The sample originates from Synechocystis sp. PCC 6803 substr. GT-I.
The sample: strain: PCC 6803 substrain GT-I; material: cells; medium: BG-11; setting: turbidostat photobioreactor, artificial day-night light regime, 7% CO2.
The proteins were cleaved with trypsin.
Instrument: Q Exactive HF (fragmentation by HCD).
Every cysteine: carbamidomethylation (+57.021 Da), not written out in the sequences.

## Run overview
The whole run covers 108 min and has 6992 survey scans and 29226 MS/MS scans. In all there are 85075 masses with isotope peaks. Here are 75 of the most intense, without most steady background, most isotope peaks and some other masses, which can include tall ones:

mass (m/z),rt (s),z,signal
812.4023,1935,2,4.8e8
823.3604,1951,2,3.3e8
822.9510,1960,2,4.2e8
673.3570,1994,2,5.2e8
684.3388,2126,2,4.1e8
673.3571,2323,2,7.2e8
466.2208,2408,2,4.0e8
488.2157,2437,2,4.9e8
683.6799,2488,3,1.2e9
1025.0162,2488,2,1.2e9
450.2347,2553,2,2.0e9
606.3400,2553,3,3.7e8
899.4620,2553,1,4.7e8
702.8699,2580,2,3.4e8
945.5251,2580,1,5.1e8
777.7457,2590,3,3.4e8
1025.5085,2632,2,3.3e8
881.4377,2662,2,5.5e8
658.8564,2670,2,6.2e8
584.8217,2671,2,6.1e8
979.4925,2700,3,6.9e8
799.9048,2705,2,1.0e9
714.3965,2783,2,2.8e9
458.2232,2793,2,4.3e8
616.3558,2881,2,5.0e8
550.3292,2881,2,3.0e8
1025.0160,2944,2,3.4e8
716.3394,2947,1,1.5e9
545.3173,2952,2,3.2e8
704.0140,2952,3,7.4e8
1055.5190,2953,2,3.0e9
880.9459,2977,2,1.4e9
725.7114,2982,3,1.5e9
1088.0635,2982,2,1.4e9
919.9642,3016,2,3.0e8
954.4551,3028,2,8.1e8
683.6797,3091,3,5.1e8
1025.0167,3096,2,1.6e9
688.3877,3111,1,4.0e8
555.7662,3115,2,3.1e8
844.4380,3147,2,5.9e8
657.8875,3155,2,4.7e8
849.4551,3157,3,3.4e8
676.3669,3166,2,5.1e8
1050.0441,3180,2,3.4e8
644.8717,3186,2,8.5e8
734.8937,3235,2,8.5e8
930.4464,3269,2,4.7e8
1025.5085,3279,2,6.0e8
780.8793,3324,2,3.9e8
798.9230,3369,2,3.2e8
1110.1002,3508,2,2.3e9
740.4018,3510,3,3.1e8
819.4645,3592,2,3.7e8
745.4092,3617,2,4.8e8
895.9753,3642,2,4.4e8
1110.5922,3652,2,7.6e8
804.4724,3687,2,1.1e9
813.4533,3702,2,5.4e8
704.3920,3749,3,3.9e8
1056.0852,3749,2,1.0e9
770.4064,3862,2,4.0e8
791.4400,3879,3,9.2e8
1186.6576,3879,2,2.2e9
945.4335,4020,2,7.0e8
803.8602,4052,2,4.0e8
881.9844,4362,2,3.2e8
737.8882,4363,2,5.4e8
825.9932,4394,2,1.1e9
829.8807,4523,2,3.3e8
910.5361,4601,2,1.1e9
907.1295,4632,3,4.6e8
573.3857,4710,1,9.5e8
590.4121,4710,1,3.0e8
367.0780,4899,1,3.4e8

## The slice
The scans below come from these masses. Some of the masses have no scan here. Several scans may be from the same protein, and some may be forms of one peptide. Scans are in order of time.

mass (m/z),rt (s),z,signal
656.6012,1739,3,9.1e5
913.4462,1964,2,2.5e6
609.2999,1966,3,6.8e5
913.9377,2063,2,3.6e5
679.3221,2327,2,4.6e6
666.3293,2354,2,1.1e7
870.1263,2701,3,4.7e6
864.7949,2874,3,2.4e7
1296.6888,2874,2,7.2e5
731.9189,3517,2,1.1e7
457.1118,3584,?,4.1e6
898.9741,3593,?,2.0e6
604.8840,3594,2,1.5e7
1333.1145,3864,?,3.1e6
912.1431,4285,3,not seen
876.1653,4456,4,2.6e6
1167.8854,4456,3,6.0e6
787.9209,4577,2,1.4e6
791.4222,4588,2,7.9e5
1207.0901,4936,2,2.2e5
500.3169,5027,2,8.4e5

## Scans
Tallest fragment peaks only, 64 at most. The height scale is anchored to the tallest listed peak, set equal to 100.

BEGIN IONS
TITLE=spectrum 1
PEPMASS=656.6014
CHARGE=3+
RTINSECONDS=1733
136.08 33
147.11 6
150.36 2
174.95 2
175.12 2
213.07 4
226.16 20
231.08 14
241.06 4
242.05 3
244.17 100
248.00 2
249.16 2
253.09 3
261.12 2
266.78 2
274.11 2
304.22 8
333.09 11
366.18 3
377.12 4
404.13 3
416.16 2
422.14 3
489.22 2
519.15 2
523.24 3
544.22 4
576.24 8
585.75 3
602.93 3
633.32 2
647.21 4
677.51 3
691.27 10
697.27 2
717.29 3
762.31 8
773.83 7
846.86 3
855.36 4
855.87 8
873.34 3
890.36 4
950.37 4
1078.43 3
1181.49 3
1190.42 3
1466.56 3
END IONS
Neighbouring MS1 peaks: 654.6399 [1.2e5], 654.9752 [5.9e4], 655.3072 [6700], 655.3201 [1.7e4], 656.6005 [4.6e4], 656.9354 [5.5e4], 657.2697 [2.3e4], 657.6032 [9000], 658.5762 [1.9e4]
Sequence: CPYIDHYQQADCGDPK isolated at M+1, 0.70; CPYIDHYQ[+0.9840]QADCGDPK, 0.20
The extra dalton could be deamidation or an isotope peak.
Annotated peaks (first sequence): {"y2": 244.17, "Y immonium": 136.08, "y2-H2O": 226.16, "DCG internal": 333.09, "y6": 691.27, "y5": 576.24, "y7": 762.31, "y14^2 13C": 855.87, "y13^2": 773.83, "y1": 147.11, "DHYQ internal": 544.22, "y14^2": 855.36, "y8": 890.36, "DH internal": 253.09, "y8-NH3": 873.34, "y10": 1181.49, "y12^2": 717.29, "y14-NH3^2": 846.86, "y15^3": 602.93, "IDH internal": 366.18, "DHY internal": 416.16, "PY internal": 261.12}

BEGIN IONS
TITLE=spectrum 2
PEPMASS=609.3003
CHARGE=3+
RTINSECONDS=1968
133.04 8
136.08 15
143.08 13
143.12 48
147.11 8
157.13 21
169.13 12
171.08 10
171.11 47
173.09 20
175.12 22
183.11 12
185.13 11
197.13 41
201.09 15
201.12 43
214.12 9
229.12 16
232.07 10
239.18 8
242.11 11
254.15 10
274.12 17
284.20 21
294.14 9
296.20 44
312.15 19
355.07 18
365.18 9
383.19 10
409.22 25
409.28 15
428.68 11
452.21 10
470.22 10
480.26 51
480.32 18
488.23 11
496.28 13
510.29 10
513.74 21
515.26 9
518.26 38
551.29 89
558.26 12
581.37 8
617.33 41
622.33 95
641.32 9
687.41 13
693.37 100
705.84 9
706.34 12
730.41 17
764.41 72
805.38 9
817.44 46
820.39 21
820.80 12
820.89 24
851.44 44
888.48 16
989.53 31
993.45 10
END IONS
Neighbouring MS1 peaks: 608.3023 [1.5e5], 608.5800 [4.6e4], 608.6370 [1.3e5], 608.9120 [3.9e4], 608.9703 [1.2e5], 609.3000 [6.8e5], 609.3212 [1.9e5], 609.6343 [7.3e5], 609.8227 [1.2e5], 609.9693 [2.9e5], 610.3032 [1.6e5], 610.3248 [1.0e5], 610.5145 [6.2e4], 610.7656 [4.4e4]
Sequence: AVICASTGNTSAAAAAYAR, 0.99
Annotated peaks: {"y7": 693.37, "y6": 622.33, "y5": 551.29, "y8": 764.41, "y4": 480.26, "a2": 143.12, "b2": 171.11, "y9": 851.44, "y3": 409.22, "y1": 175.12, "b3": 284.20, "IC internal": 274.12, "Y immonium": 136.08, "AA internal": 143.08, "CA internal": 232.07, "b5": 515.26, "AAA internal": 214.12, "C(cam) immonium": 133.04}
Further peaks fit a co-eluting peptide: EVTASLVGADAGK, 2+, precursor 609.32. Ions: y1 147.11, b2 229.12, y6 518.26, y7 617.33, y8 730.41, y9 817.44, y10 888.48, y11 989.53

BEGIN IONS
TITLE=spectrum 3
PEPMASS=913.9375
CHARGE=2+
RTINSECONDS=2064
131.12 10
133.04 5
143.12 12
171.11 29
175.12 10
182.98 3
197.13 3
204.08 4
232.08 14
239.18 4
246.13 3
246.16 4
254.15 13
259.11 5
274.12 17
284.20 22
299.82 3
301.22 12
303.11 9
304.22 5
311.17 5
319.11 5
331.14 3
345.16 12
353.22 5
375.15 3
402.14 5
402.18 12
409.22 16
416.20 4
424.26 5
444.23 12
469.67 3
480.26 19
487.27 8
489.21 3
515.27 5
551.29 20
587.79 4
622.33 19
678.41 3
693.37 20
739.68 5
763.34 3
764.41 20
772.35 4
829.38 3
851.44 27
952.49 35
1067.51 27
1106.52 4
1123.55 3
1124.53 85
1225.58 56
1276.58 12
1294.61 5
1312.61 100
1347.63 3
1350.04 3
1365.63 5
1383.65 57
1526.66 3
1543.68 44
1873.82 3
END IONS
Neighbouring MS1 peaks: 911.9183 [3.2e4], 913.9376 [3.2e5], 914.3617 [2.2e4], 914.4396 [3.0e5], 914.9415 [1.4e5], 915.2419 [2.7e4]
Against scan 2, the neutral mass is about 0.98 Da heavier. Shared peaks include that scan's y1, y3, y4, y5, y6, y7, y8 and y9.
Sequence: AVICASTGN[+0.9840]TSAAAAAYAR, 0.99
Annotated peaks: {"y14": 1312.61, "y12": 1124.53, "y15": 1383.65, "y13": 1225.58, "y16": 1543.68, "y10": 952.49, "b2": 171.11, "y11": 1067.51, "y9": 851.44, "b3": 284.20, "y5": 551.29, "y8": 764.41, "y7": 693.37, "y4": 480.26, "y6": 622.33, "IC internal": 274.12, "y3": 409.22, "CA internal": 232.08, "a2": 143.12, "b4": 444.23, "b14": 1276.58, "ICA internal": 345.16, "y1": 175.12, "a5": 487.27, "y15-H2O": 1365.63, "C(cam) immonium": 133.04, "CAS internal": 319.11, "y14-H2O": 1294.61, "b5": 515.27, "CA-CO internal": 204.08, "y12-H2O": 1106.52, "y16^2": 772.35, "y2": 246.16, "y16-H2O^2": 763.34, "b15": 1347.63, "IC-CO internal": 246.13, "TGN[+0.9840]T internal": 375.15, "y16-NH3": 1526.66}

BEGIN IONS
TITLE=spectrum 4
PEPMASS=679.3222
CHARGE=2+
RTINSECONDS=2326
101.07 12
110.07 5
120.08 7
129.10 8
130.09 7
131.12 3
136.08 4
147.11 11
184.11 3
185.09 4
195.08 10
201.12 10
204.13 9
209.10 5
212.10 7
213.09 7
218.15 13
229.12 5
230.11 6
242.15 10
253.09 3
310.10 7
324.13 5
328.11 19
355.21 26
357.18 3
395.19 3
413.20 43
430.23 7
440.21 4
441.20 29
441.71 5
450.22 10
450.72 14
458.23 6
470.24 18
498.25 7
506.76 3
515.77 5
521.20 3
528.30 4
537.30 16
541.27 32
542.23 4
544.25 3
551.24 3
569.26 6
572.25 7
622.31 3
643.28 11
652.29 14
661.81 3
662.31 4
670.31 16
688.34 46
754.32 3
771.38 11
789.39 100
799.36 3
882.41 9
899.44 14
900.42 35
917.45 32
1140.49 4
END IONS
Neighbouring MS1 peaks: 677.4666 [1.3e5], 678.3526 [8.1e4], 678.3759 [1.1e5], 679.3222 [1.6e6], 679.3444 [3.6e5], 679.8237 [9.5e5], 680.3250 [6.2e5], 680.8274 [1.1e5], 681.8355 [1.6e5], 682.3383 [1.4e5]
Sequence: [-17.0265]-QTDLQTFADHAK, 0.99
Annotated peaks: {"y7": 789.39, "y6": 688.34, "a4": 413.20, "y8-NH3": 900.42, "y8": 917.45, "y5": 541.27, "b4": 441.20, "y3": 355.21, "b3": 328.11, "y4": 470.24, "b6": 670.31, "b6-H2O": 652.29, "y8-H2O": 899.44, "y8-NH3^2": 450.72, "y2": 218.15, "Q immonium": 101.07, "y7-H2O": 771.38, "y1": 147.11, "LQ internal": 242.15, "y2-NH3": 201.12, "b2-H2O": 195.08, "y8-H2O^2": 450.22, "y1-H2O": 129.10, "b3-H2O": 310.10, "b2": 213.09, "F immonium": 120.08, "QT-H2O internal": 212.10, "y1-NH3": 130.09, "b5": 569.26, "QT internal": 230.11, "TDLQ internal": 458.23, "y9^2": 515.77, "ADH internal": 324.13, "HA internal": 209.10, "DL internal": 229.12, "H immonium": 110.07, "b10": 1140.49, "a2": 185.09, "b7-H2O": 799.36, "y9-H2O^2": 506.76, "DH internal": 253.09, "DLQ internal": 357.18, "b5-H2O": 551.24}

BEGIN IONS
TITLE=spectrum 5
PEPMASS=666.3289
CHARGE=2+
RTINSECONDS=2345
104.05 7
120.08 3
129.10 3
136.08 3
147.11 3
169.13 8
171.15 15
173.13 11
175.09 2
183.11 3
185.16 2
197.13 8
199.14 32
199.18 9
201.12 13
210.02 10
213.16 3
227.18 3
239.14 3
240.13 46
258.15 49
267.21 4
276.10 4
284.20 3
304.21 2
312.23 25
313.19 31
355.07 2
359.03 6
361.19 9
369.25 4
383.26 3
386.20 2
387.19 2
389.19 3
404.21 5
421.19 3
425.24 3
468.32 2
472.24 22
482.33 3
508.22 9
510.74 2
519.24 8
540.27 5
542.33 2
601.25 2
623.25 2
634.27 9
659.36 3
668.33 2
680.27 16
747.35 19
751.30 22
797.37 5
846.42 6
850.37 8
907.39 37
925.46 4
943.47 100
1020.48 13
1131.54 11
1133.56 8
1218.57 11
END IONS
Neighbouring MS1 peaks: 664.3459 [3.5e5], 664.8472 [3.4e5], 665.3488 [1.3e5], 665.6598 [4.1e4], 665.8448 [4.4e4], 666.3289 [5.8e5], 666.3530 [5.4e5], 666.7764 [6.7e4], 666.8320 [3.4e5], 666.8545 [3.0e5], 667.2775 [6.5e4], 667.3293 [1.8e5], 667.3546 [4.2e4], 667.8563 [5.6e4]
Sequence: ISGMPVLDDQEK, 0.99
Annotated peaks: {"y8": 943.47, "b3": 258.15, "b3-H2O": 240.13, "y8^2": 472.24, "y6": 747.35, "b2": 201.12, "y10": 1131.54, "a2": 173.13, "y11": 1218.57, "y5": 634.27, "a4": 361.19, "y4": 519.24, "PV internal": 197.13, "PV-CO internal": 169.13, "M immonium": 104.05, "y7": 846.42, "PVLDD internal": 540.27, "y3": 404.21, "SGM internal": 276.10, "y8-H2O": 925.46, "b4": 389.19, "y1": 147.11, "PVLD internal": 425.24, "VL internal": 213.16, "y1-H2O": 129.10, "b2-H2O": 183.11, "VL-CO internal": 185.16, "y3-NH3": 387.19, "y3-H2O": 386.20, "PVLDDQ internal": 668.33}
Further peaks fit a co-eluting peptide: VVLIGVAGDSGCGK, 2+, precursor 666.35. Ions: b2 199.14, b3 312.23, y4 421.19, b5 482.33, y5 508.22, y6 623.25, y7 680.27, y8 751.30, y9 850.37, y10 907.39, y11 1020.48, y12 1133.56

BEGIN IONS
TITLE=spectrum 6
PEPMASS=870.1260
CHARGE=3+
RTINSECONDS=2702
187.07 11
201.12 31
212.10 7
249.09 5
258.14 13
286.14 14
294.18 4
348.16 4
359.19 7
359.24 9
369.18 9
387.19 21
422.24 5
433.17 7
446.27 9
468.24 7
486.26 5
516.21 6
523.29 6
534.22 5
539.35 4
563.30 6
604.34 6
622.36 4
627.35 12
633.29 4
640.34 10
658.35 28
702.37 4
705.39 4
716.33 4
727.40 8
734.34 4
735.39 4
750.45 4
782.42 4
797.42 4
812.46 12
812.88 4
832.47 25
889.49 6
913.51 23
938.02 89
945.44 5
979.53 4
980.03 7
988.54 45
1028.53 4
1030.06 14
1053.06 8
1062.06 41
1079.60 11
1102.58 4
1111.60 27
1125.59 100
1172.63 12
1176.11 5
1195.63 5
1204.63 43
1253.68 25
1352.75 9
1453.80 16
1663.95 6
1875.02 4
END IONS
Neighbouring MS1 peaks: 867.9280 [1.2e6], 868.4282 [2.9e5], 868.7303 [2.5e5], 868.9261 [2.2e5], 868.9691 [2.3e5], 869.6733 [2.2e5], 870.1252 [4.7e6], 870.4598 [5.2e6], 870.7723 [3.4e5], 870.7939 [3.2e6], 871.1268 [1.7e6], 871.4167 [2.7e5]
Sequence: TVGEVM[+15.9949]TPNPITVKPDTPLQDAIR, 0.99
Annotated peaks: {"y10": 1125.59, "y17^2": 938.02, "y18^2": 988.54, "y22^2": 1204.63, "y19^2": 1062.06, "b2": 201.12, "y20^2": 1111.60, "y11": 1253.68, "y15^2": 832.47, "y8": 913.51, "b4": 387.19, "y13": 1453.80, "VGE internal": 286.14, "y19-CH4SO^2": 1030.06, "b3": 258.14, "y11^2": 627.35, "y22-CH4SO^2": 1172.63, "y7": 812.46, "GE internal": 187.07, "y20-CH4SO^2": 1079.60, "b4-H2O": 369.18, "y3": 359.24, "y12": 1352.75, "y19-H2O^2": 1053.06, "y13^2": 727.40, "GEVM[+15.9949] internal": 433.17, "b5-H2O": 468.24, "PN internal": 212.10, "a4": 359.19, "y18-NH3^2": 980.03, "y16^2": 889.49, "y10^2": 563.30, "y15": 1663.95, "PNPIT internal": 523.29, "PNPI internal": 422.24, "y21^2": 1176.11, "y22-H2O^2": 1195.63, "b5": 486.26, "M[+15.9949]T internal": 249.09, "b9": 945.44, "PNPITV internal": 622.36, "b7": 734.34, "b6": 633.29, "y18-H2O^2": 979.53, "VM[+15.9949]T internal": 348.16, "PITVK internal": 539.35, "y20-H2O^2": 1102.58, "y9": 1028.53, "b7-H2O": 716.33, "y17": 1875.02}

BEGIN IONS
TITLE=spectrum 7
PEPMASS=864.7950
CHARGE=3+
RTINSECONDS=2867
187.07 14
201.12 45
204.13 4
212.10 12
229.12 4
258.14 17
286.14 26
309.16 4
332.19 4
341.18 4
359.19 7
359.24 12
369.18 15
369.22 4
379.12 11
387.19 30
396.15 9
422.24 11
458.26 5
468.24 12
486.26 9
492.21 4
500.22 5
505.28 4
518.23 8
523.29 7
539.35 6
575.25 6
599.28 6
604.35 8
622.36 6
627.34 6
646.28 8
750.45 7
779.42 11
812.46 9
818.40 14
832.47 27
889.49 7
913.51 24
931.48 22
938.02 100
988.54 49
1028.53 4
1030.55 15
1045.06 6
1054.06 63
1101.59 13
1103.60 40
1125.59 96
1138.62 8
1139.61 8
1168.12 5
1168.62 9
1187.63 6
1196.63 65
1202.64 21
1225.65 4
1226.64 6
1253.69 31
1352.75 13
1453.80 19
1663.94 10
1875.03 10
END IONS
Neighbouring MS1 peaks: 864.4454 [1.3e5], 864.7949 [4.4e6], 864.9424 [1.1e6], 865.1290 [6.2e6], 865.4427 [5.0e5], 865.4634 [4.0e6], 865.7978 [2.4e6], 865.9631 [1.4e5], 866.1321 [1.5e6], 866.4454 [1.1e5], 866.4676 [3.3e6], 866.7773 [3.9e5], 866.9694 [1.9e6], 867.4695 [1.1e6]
Compared with scan 6, the neutral mass is about 15.99 Da lighter. The peaks in common include that scan's y12, y13, y15, y15^2, y16^2, y17, y17^2 and y18^2. Shifted by that mass, divided by the ion's charge: scan 6's y19^2 to 1054.06, y20^2 to 1103.60, y21^2 to 1168.12, y22^2 to 1196.63.
Sequence: TVGEVMTPNPITVKPDTPLQDAIR, 0.99
Annotated peaks: {"y17^2": 938.02, "y10": 1125.59, "y22^2": 1196.63, "y19^2": 1054.06, "y18^2": 988.54, "b2": 201.12, "y20^2": 1103.60, "y11": 1253.69, "b4": 387.19, "y15^2": 832.47, "VGE internal": 286.14, "y8": 913.51, "y13": 1453.80, "b3": 258.14, "b4-H2O": 369.18, "GE internal": 187.07, "y12": 1352.75, "b5-H2O": 468.24, "y3": 359.24, "PN internal": 212.10, "PNPI internal": 422.24, "y15": 1663.94, "y17": 1875.03, "b5": 486.26, "y7": 812.46, "y21^2 13C": 1168.62, "PNPIT internal": 523.29, "a4": 359.19, "y16^2": 889.49, "y11^2": 627.34, "y19-H2O^2": 1045.06, "PNPITV internal": 622.36, "y22-H2O^2": 1187.63, "PITVK internal": 539.35, "b6-H2O": 599.28, "y21^2": 1168.12, "a5": 458.26, "y9": 1028.53, "KPD internal": 341.18, "EV internal": 229.12, "PNP internal": 309.16}

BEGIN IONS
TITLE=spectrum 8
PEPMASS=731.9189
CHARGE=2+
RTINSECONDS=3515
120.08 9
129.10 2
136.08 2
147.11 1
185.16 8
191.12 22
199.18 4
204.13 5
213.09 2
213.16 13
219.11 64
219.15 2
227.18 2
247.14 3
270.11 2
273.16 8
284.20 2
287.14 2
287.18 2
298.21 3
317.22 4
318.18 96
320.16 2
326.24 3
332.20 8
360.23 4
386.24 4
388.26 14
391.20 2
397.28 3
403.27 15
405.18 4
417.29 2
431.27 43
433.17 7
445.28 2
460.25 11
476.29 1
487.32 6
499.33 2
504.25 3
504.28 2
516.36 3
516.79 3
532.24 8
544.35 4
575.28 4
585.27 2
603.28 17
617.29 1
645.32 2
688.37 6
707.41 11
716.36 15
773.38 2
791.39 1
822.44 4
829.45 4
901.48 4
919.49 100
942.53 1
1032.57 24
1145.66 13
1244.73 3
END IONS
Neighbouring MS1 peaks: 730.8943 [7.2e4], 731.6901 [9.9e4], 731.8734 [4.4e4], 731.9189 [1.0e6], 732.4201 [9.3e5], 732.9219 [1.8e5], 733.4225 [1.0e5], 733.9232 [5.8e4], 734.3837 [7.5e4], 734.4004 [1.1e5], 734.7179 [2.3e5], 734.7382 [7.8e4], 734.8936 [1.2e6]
Sequence: AFVIIPDGYVALGK, 0.99
Annotated peaks: {"y9": 919.49, "b3": 318.18, "b2": 219.11, "b4": 431.27, "y10": 1032.57, "a2": 191.12, "PDGYVA internal": 603.28, "a4": 403.27, "y4": 388.26, "y11": 1145.66, "VI internal": 213.16, "y9^2": 460.25, "y7": 707.41, "F immonium": 120.08, "PDGYV internal": 532.24, "VI-CO internal": 185.16, "PDGY internal": 433.17, "y5": 487.32, "y2": 204.13, "II-CO internal": 199.18, "y3": 317.22, "FVI internal": 360.23, "y9-H2O": 901.48, "b5": 544.35, "y8": 822.44, "FV internal": 247.14, "VII internal": 326.24, "y12": 1244.73, "a5": 516.36, "y10^2": 516.79, "II internal": 227.18, "GYVA internal": 391.20, "FV-CO internal": 219.15, "VAL internal": 284.20, "PDG internal": 270.11, "Y immonium": 136.08, "GYV internal": 320.16, "y1-H2O": 129.10, "PD internal": 213.09, "y1": 147.11}

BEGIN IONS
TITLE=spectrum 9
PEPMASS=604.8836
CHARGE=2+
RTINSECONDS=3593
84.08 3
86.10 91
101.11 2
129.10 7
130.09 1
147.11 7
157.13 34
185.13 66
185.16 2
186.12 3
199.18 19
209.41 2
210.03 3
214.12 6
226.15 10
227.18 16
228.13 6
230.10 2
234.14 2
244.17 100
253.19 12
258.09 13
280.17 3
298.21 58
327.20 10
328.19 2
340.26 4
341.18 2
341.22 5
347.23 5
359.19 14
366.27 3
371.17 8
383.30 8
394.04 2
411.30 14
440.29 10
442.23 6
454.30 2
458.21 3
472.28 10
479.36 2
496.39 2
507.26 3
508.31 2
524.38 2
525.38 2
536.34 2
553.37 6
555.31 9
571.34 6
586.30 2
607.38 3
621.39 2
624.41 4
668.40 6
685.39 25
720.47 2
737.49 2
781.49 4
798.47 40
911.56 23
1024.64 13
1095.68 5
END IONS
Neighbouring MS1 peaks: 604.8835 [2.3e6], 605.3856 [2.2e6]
Sequence: LALLLNVIDPK, 0.99
Annotated peaks: {"y2": 244.17, "L/I immonium": 86.10, "b2": 185.13, "b3": 298.21, "y7": 798.47, "a2": 157.13, "y6": 685.39, "y8": 911.56, "LL-CO internal": 199.18, "LL internal": 227.18, "y3": 359.19, "b4": 411.30, "y9": 1024.64, "y2-H2O": 226.15, "LNV internal": 327.20, "y4": 472.28, "LLNV internal": 440.29, "a4": 383.30, "y1": 147.11, "y1-H2O": 129.10, "LN internal": 228.13, "NVID internal": 442.23, "y5": 571.34, "NV internal": 214.12, "LLN internal": 341.22, "y10": 1095.68, "LLL internal": 340.26, "K-NH3 immonium": 84.08, "NV-CO internal": 186.12, "b7": 737.49, "LLLN internal": 454.30, "y3-H2O": 341.18, "b7-NH3": 720.47, "a5": 496.39, "VID internal": 328.19, "b5": 524.38, "K immonium": 101.11, "b6-NH3": 621.39, "y1-NH3": 130.09}

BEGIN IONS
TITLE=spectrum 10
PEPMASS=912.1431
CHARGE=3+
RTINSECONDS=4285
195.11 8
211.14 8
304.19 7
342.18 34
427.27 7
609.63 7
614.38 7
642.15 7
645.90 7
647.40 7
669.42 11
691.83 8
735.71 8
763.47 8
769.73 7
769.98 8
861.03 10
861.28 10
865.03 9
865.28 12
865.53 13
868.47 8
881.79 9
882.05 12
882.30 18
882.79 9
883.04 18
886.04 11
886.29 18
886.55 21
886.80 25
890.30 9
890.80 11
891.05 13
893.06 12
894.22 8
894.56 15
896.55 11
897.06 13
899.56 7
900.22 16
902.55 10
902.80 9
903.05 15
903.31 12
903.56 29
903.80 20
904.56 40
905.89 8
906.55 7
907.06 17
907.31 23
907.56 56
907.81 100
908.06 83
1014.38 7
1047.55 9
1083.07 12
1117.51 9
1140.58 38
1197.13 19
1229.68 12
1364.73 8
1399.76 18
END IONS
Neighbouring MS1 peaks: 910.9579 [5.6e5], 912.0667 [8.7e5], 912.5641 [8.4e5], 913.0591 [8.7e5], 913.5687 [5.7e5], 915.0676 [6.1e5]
Sequence: MPIIN[+0.9840]ALSDLEHPCQILADLQTIK, 0.60; something else, 0.40
Annotated peaks: {"y20^2": 1140.58, "b3": 342.18, "y21^2": 1197.13, "y12": 1399.76, "y19^2": 1083.07, "y18^2": 1047.55, "y23^3": 868.47}

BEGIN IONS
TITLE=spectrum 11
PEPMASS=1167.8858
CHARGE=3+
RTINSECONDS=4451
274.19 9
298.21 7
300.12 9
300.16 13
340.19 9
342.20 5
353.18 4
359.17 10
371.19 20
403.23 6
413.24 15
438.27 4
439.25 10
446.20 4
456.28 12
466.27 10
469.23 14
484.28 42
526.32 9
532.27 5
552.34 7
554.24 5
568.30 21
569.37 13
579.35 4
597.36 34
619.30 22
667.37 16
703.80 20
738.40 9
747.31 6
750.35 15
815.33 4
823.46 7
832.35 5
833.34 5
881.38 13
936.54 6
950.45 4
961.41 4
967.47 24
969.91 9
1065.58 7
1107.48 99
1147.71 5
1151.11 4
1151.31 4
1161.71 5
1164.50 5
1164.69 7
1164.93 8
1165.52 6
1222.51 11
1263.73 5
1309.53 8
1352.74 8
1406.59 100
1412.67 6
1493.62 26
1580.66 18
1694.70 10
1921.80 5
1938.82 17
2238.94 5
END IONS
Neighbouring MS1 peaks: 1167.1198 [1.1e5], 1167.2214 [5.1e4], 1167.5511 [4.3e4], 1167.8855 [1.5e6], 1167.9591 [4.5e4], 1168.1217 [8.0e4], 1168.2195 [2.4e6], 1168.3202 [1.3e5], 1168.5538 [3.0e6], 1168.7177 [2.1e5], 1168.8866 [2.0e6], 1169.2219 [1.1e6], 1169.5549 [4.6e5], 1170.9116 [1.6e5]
Sequence: ALADLLPEIEVVANDPFNSSPSDPEMMSEEVR, 0.98
Annotated peaks: {"y12": 1406.59, "y9": 1107.48, "b5": 484.28, "b6": 597.36, "y13": 1493.62, "y5": 619.30, "PEIEV internal": 568.30, "b4": 371.19, "y12^2": 703.80, "y14": 1580.66, "y17": 1938.82, "PEIEVV internal": 667.37, "LADL internal": 413.24, "y6": 750.35, "PEIE internal": 469.23, "LAD internal": 300.16, "y7": 881.38, "a6": 569.37, "a5": 456.28, "y10": 1222.51, "b5-H2O": 466.27, "DLLP internal": 439.25, "y15": 1694.70, "PFN internal": 359.17, "LPE internal": 340.19, "y2": 274.19, "y17^2": 969.91, "PSD internal": 300.12, "y11": 1309.53, "b8": 823.46, "b10": 1065.58, "y3": 403.23, "y13^2": 747.31, "b9": 936.54, "y9^2": 554.24, "y4": 532.27, "y17-NH3": 1921.80, "y20": 2238.94, "b12": 1263.73, "DLL internal": 342.20, "b6-H2O": 579.35, "PFNS internal": 446.20, "y17-NH3^2": 961.41, "b4-H2O": 353.18}

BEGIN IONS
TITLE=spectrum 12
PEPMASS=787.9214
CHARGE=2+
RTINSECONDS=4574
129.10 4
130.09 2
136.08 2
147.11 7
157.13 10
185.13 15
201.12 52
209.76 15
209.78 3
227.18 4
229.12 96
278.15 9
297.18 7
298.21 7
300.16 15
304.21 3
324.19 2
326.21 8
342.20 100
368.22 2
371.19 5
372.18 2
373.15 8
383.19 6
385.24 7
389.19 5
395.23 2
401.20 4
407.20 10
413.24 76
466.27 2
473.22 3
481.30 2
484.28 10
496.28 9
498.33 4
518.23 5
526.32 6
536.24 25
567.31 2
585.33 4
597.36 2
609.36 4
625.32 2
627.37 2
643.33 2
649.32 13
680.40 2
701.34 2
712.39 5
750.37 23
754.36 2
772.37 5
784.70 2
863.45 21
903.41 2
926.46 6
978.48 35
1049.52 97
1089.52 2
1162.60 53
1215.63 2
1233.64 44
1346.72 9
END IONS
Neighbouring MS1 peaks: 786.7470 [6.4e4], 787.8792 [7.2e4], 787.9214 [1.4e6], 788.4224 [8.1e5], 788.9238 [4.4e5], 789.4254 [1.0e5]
Sequence: DLLAIADLTIEEMK, 0.99
Annotated peaks: {"b3": 342.20, "y9": 1049.52, "b2": 229.12, "b4": 413.24, "y10": 1162.60, "a2": 201.12, "y11": 1233.64, "y8": 978.48, "y4": 536.24, "y6": 750.37, "y7": 863.45, "LA internal": 185.13, "IAD internal": 300.16, "y5": 649.32, "y3": 407.20, "LA-CO internal": 157.13, "y12": 1346.72, "y2": 278.15, "a4": 385.24, "y1": 147.11, "LLA internal": 298.21, "b5": 526.32, "AIAD internal": 371.19, "y3-H2O": 389.19, "y4-H2O": 518.23, "b7": 712.39, "LL internal": 227.18, "ADLT internal": 401.20, "y1-H2O": 129.10, "a5": 498.33, "TIEE internal": 473.22, "b4-H2O": 395.23, "b6": 597.36, "y11-H2O": 1215.63, "b3-H2O": 324.19, "y1-NH3": 130.09, "IEE internal": 372.18}

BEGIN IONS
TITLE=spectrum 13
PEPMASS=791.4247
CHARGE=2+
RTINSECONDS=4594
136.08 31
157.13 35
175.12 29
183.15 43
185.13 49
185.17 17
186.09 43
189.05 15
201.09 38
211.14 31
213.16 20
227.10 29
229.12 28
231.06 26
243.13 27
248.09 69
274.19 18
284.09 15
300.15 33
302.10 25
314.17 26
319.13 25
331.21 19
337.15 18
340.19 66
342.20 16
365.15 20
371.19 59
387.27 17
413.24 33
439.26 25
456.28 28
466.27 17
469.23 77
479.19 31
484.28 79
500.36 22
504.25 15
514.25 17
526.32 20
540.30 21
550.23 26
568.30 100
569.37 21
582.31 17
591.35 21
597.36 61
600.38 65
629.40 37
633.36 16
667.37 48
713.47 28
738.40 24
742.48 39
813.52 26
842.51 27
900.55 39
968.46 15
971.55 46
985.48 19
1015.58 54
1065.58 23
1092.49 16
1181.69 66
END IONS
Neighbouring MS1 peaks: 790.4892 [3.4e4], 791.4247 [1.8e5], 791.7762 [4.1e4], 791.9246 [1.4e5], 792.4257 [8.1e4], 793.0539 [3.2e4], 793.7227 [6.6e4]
Against scan 11, this peptide measures about 1919.80 Da lighter. Shared peaks include scan 11's b4, b5, b6 and b10.
Sequence: ALADLLPEIEVVAND, 0.99
Annotated peaks: {"PEIEV internal": 568.30, "b5": 484.28, "PEIE internal": 469.23, "y2": 248.09, "LPE internal": 340.19, "b6": 597.36, "b4": 371.19, "b2": 185.13, "PEIEVV internal": 667.37, "a2": 157.13, "LAD internal": 300.15, "LADL internal": 413.24, "a5": 456.28, "y2-NH3": 231.06, "y3": 319.13, "y3-NH3": 302.10, "DLLP internal": 439.26, "b10": 1065.58, "a6": 569.37, "y9": 985.48, "b5-H2O": 466.27, "DLL internal": 342.20, "y9-NH3": 968.46}

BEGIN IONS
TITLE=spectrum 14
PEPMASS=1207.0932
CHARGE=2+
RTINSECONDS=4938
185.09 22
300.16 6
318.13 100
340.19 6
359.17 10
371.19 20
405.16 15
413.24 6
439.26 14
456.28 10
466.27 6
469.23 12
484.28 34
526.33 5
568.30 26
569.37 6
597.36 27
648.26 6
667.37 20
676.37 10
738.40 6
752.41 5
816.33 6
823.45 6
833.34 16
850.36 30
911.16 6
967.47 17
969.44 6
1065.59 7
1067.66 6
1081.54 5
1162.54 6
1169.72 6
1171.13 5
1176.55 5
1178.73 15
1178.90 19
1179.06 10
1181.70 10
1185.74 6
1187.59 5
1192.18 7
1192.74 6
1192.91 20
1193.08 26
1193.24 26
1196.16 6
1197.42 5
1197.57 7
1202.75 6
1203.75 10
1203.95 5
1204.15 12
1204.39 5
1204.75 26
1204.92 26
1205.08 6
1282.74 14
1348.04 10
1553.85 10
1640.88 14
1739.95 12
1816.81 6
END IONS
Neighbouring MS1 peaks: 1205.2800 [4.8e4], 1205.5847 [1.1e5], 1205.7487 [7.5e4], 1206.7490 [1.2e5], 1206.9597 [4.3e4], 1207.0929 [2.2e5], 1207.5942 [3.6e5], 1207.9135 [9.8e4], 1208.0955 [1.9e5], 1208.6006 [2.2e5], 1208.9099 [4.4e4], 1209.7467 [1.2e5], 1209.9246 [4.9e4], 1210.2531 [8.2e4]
Against scan 13, this peptide measures about 831.34 Da heavier. The peaks in common include that scan's b4, b5, b6 and b10. Shifted by that mass: scan 13's y9 to 1816.81 (y17 here).
Sequence: ALADLLPEIEVVANDPFNSSPSD, 0.90
Annotated peaks: {"y3": 318.13, "b5": 484.28, "y8": 850.36, "b6": 597.36, "PEIEV internal": 568.30, "b4": 371.19, "PEIEVV internal": 667.37, "y4": 405.16, "DLLP internal": 439.26, "PEIE internal": 469.23, "a5": 456.28, "PFN internal": 359.17, "b10": 1065.59, "LAD internal": 300.16, "b8": 823.45, "LPE internal": 340.19, "LADL internal": 413.24, "y17": 1816.81, "b5-H2O": 466.27, "a6": 569.37}

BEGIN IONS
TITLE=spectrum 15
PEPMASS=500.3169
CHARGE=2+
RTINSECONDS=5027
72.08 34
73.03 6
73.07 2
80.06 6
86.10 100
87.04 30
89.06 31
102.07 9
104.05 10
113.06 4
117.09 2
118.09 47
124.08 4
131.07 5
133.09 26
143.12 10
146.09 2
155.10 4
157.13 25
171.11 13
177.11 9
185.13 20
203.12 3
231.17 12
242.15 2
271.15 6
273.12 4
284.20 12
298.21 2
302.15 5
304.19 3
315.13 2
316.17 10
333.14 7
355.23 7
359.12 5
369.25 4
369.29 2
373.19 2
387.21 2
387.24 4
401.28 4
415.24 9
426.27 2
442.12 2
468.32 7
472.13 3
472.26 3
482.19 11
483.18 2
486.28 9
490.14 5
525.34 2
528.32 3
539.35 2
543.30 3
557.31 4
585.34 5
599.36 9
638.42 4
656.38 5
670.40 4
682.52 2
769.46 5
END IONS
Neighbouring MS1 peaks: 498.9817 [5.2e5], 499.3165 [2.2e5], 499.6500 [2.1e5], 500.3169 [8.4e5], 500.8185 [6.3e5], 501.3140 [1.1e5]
Sequence: ALMVALLGLV, 0.98
Annotated peaks: {"L/I immonium": 86.10, "y1": 118.09, "V immonium": 72.08, "a2": 157.13, "b2": 185.13, "VA internal": 171.11, "y2": 231.17, "VAL internal": 284.20, "M immonium": 104.05, "b3": 316.17, "VA-CO internal": 143.12, "b5": 486.28, "b6": 599.36, "b4": 415.24, "ALLG internal": 355.23, "MVA internal": 302.15, "b8": 769.46, "a4": 387.24, "y4": 401.28, "ALL internal": 298.21}

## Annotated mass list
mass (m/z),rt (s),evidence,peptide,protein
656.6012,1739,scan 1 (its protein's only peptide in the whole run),CPYIDHYQQADCGDPK isolated at M+1 (uncertain),Short-chain alcohol dehydrogenase family (P73991) (rests on one peptide)
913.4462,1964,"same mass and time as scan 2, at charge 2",AVICASTGNTSAAAAAYAR,thrC
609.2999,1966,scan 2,AVICASTGNTSAAAAAYAR,thrC
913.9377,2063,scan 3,AVICASTGN[+0.9840]TSAAAAAYAR,thrC
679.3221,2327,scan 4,[-17.0265]-QTDLQTFADHAK,argF
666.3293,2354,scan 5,ISGMPVLDDQEK,guaB
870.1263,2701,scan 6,TVGEVM[+15.9949]TPNPITVKPDTPLQDAIR,guaB
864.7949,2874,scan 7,TVGEVMTPNPITVKPDTPLQDAIR,guaB
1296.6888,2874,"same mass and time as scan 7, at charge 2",TVGEVMTPNPITVKPDTPLQDAIR,guaB
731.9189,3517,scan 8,AFVIIPDGYVALGK,thrC
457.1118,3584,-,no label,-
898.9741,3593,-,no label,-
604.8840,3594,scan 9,LALLLNVIDPK,chlI
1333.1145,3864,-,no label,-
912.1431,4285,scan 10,MPIIN[+0.9840]ALSDLEHPCQILADLQTIK (uncertain),"argF, if the peptide is right"
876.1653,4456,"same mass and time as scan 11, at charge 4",ALADLLPEIEVVANDPFNSSPSDPEMMSEEVR,chlI
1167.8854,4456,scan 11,ALADLLPEIEVVANDPFNSSPSDPEMMSEEVR,chlI
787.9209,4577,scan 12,DLLAIADLTIEEMK,argF
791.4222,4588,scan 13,ALADLLPEIEVVAND,chlI
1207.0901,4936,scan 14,ALADLLPEIEVVANDPFNSSPSD,chlI
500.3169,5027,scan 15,ALMVALLGLV,argF

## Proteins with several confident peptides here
- Scans 2, 3 and 8: 2 peptides of Threonine synthase (thrC, P74193). These scans cover residues 111-129 and 135-148 of its 382 residues.
- Scans 4, 12 and 15: 3 peptides of Ornithine carbamoyltransferase (argF, Q55497). These scans cover residues 10-23, 108-119 and 299-308 of its 308 residues. Scan 10 may belong here too.
- Scans 5, 6 and 7: 2 peptides of IMP dehydrogenase (guaB, Q55552). These scans cover residues 4-27 and 34-45 of its 155 residues.
- Scans 9, 11, 13 and 14: 4 peptides of Magnesium-chelatase subunit ChlI (chlI, P51634). These scans cover residues 29-39 and 59-90 of its 357 residues.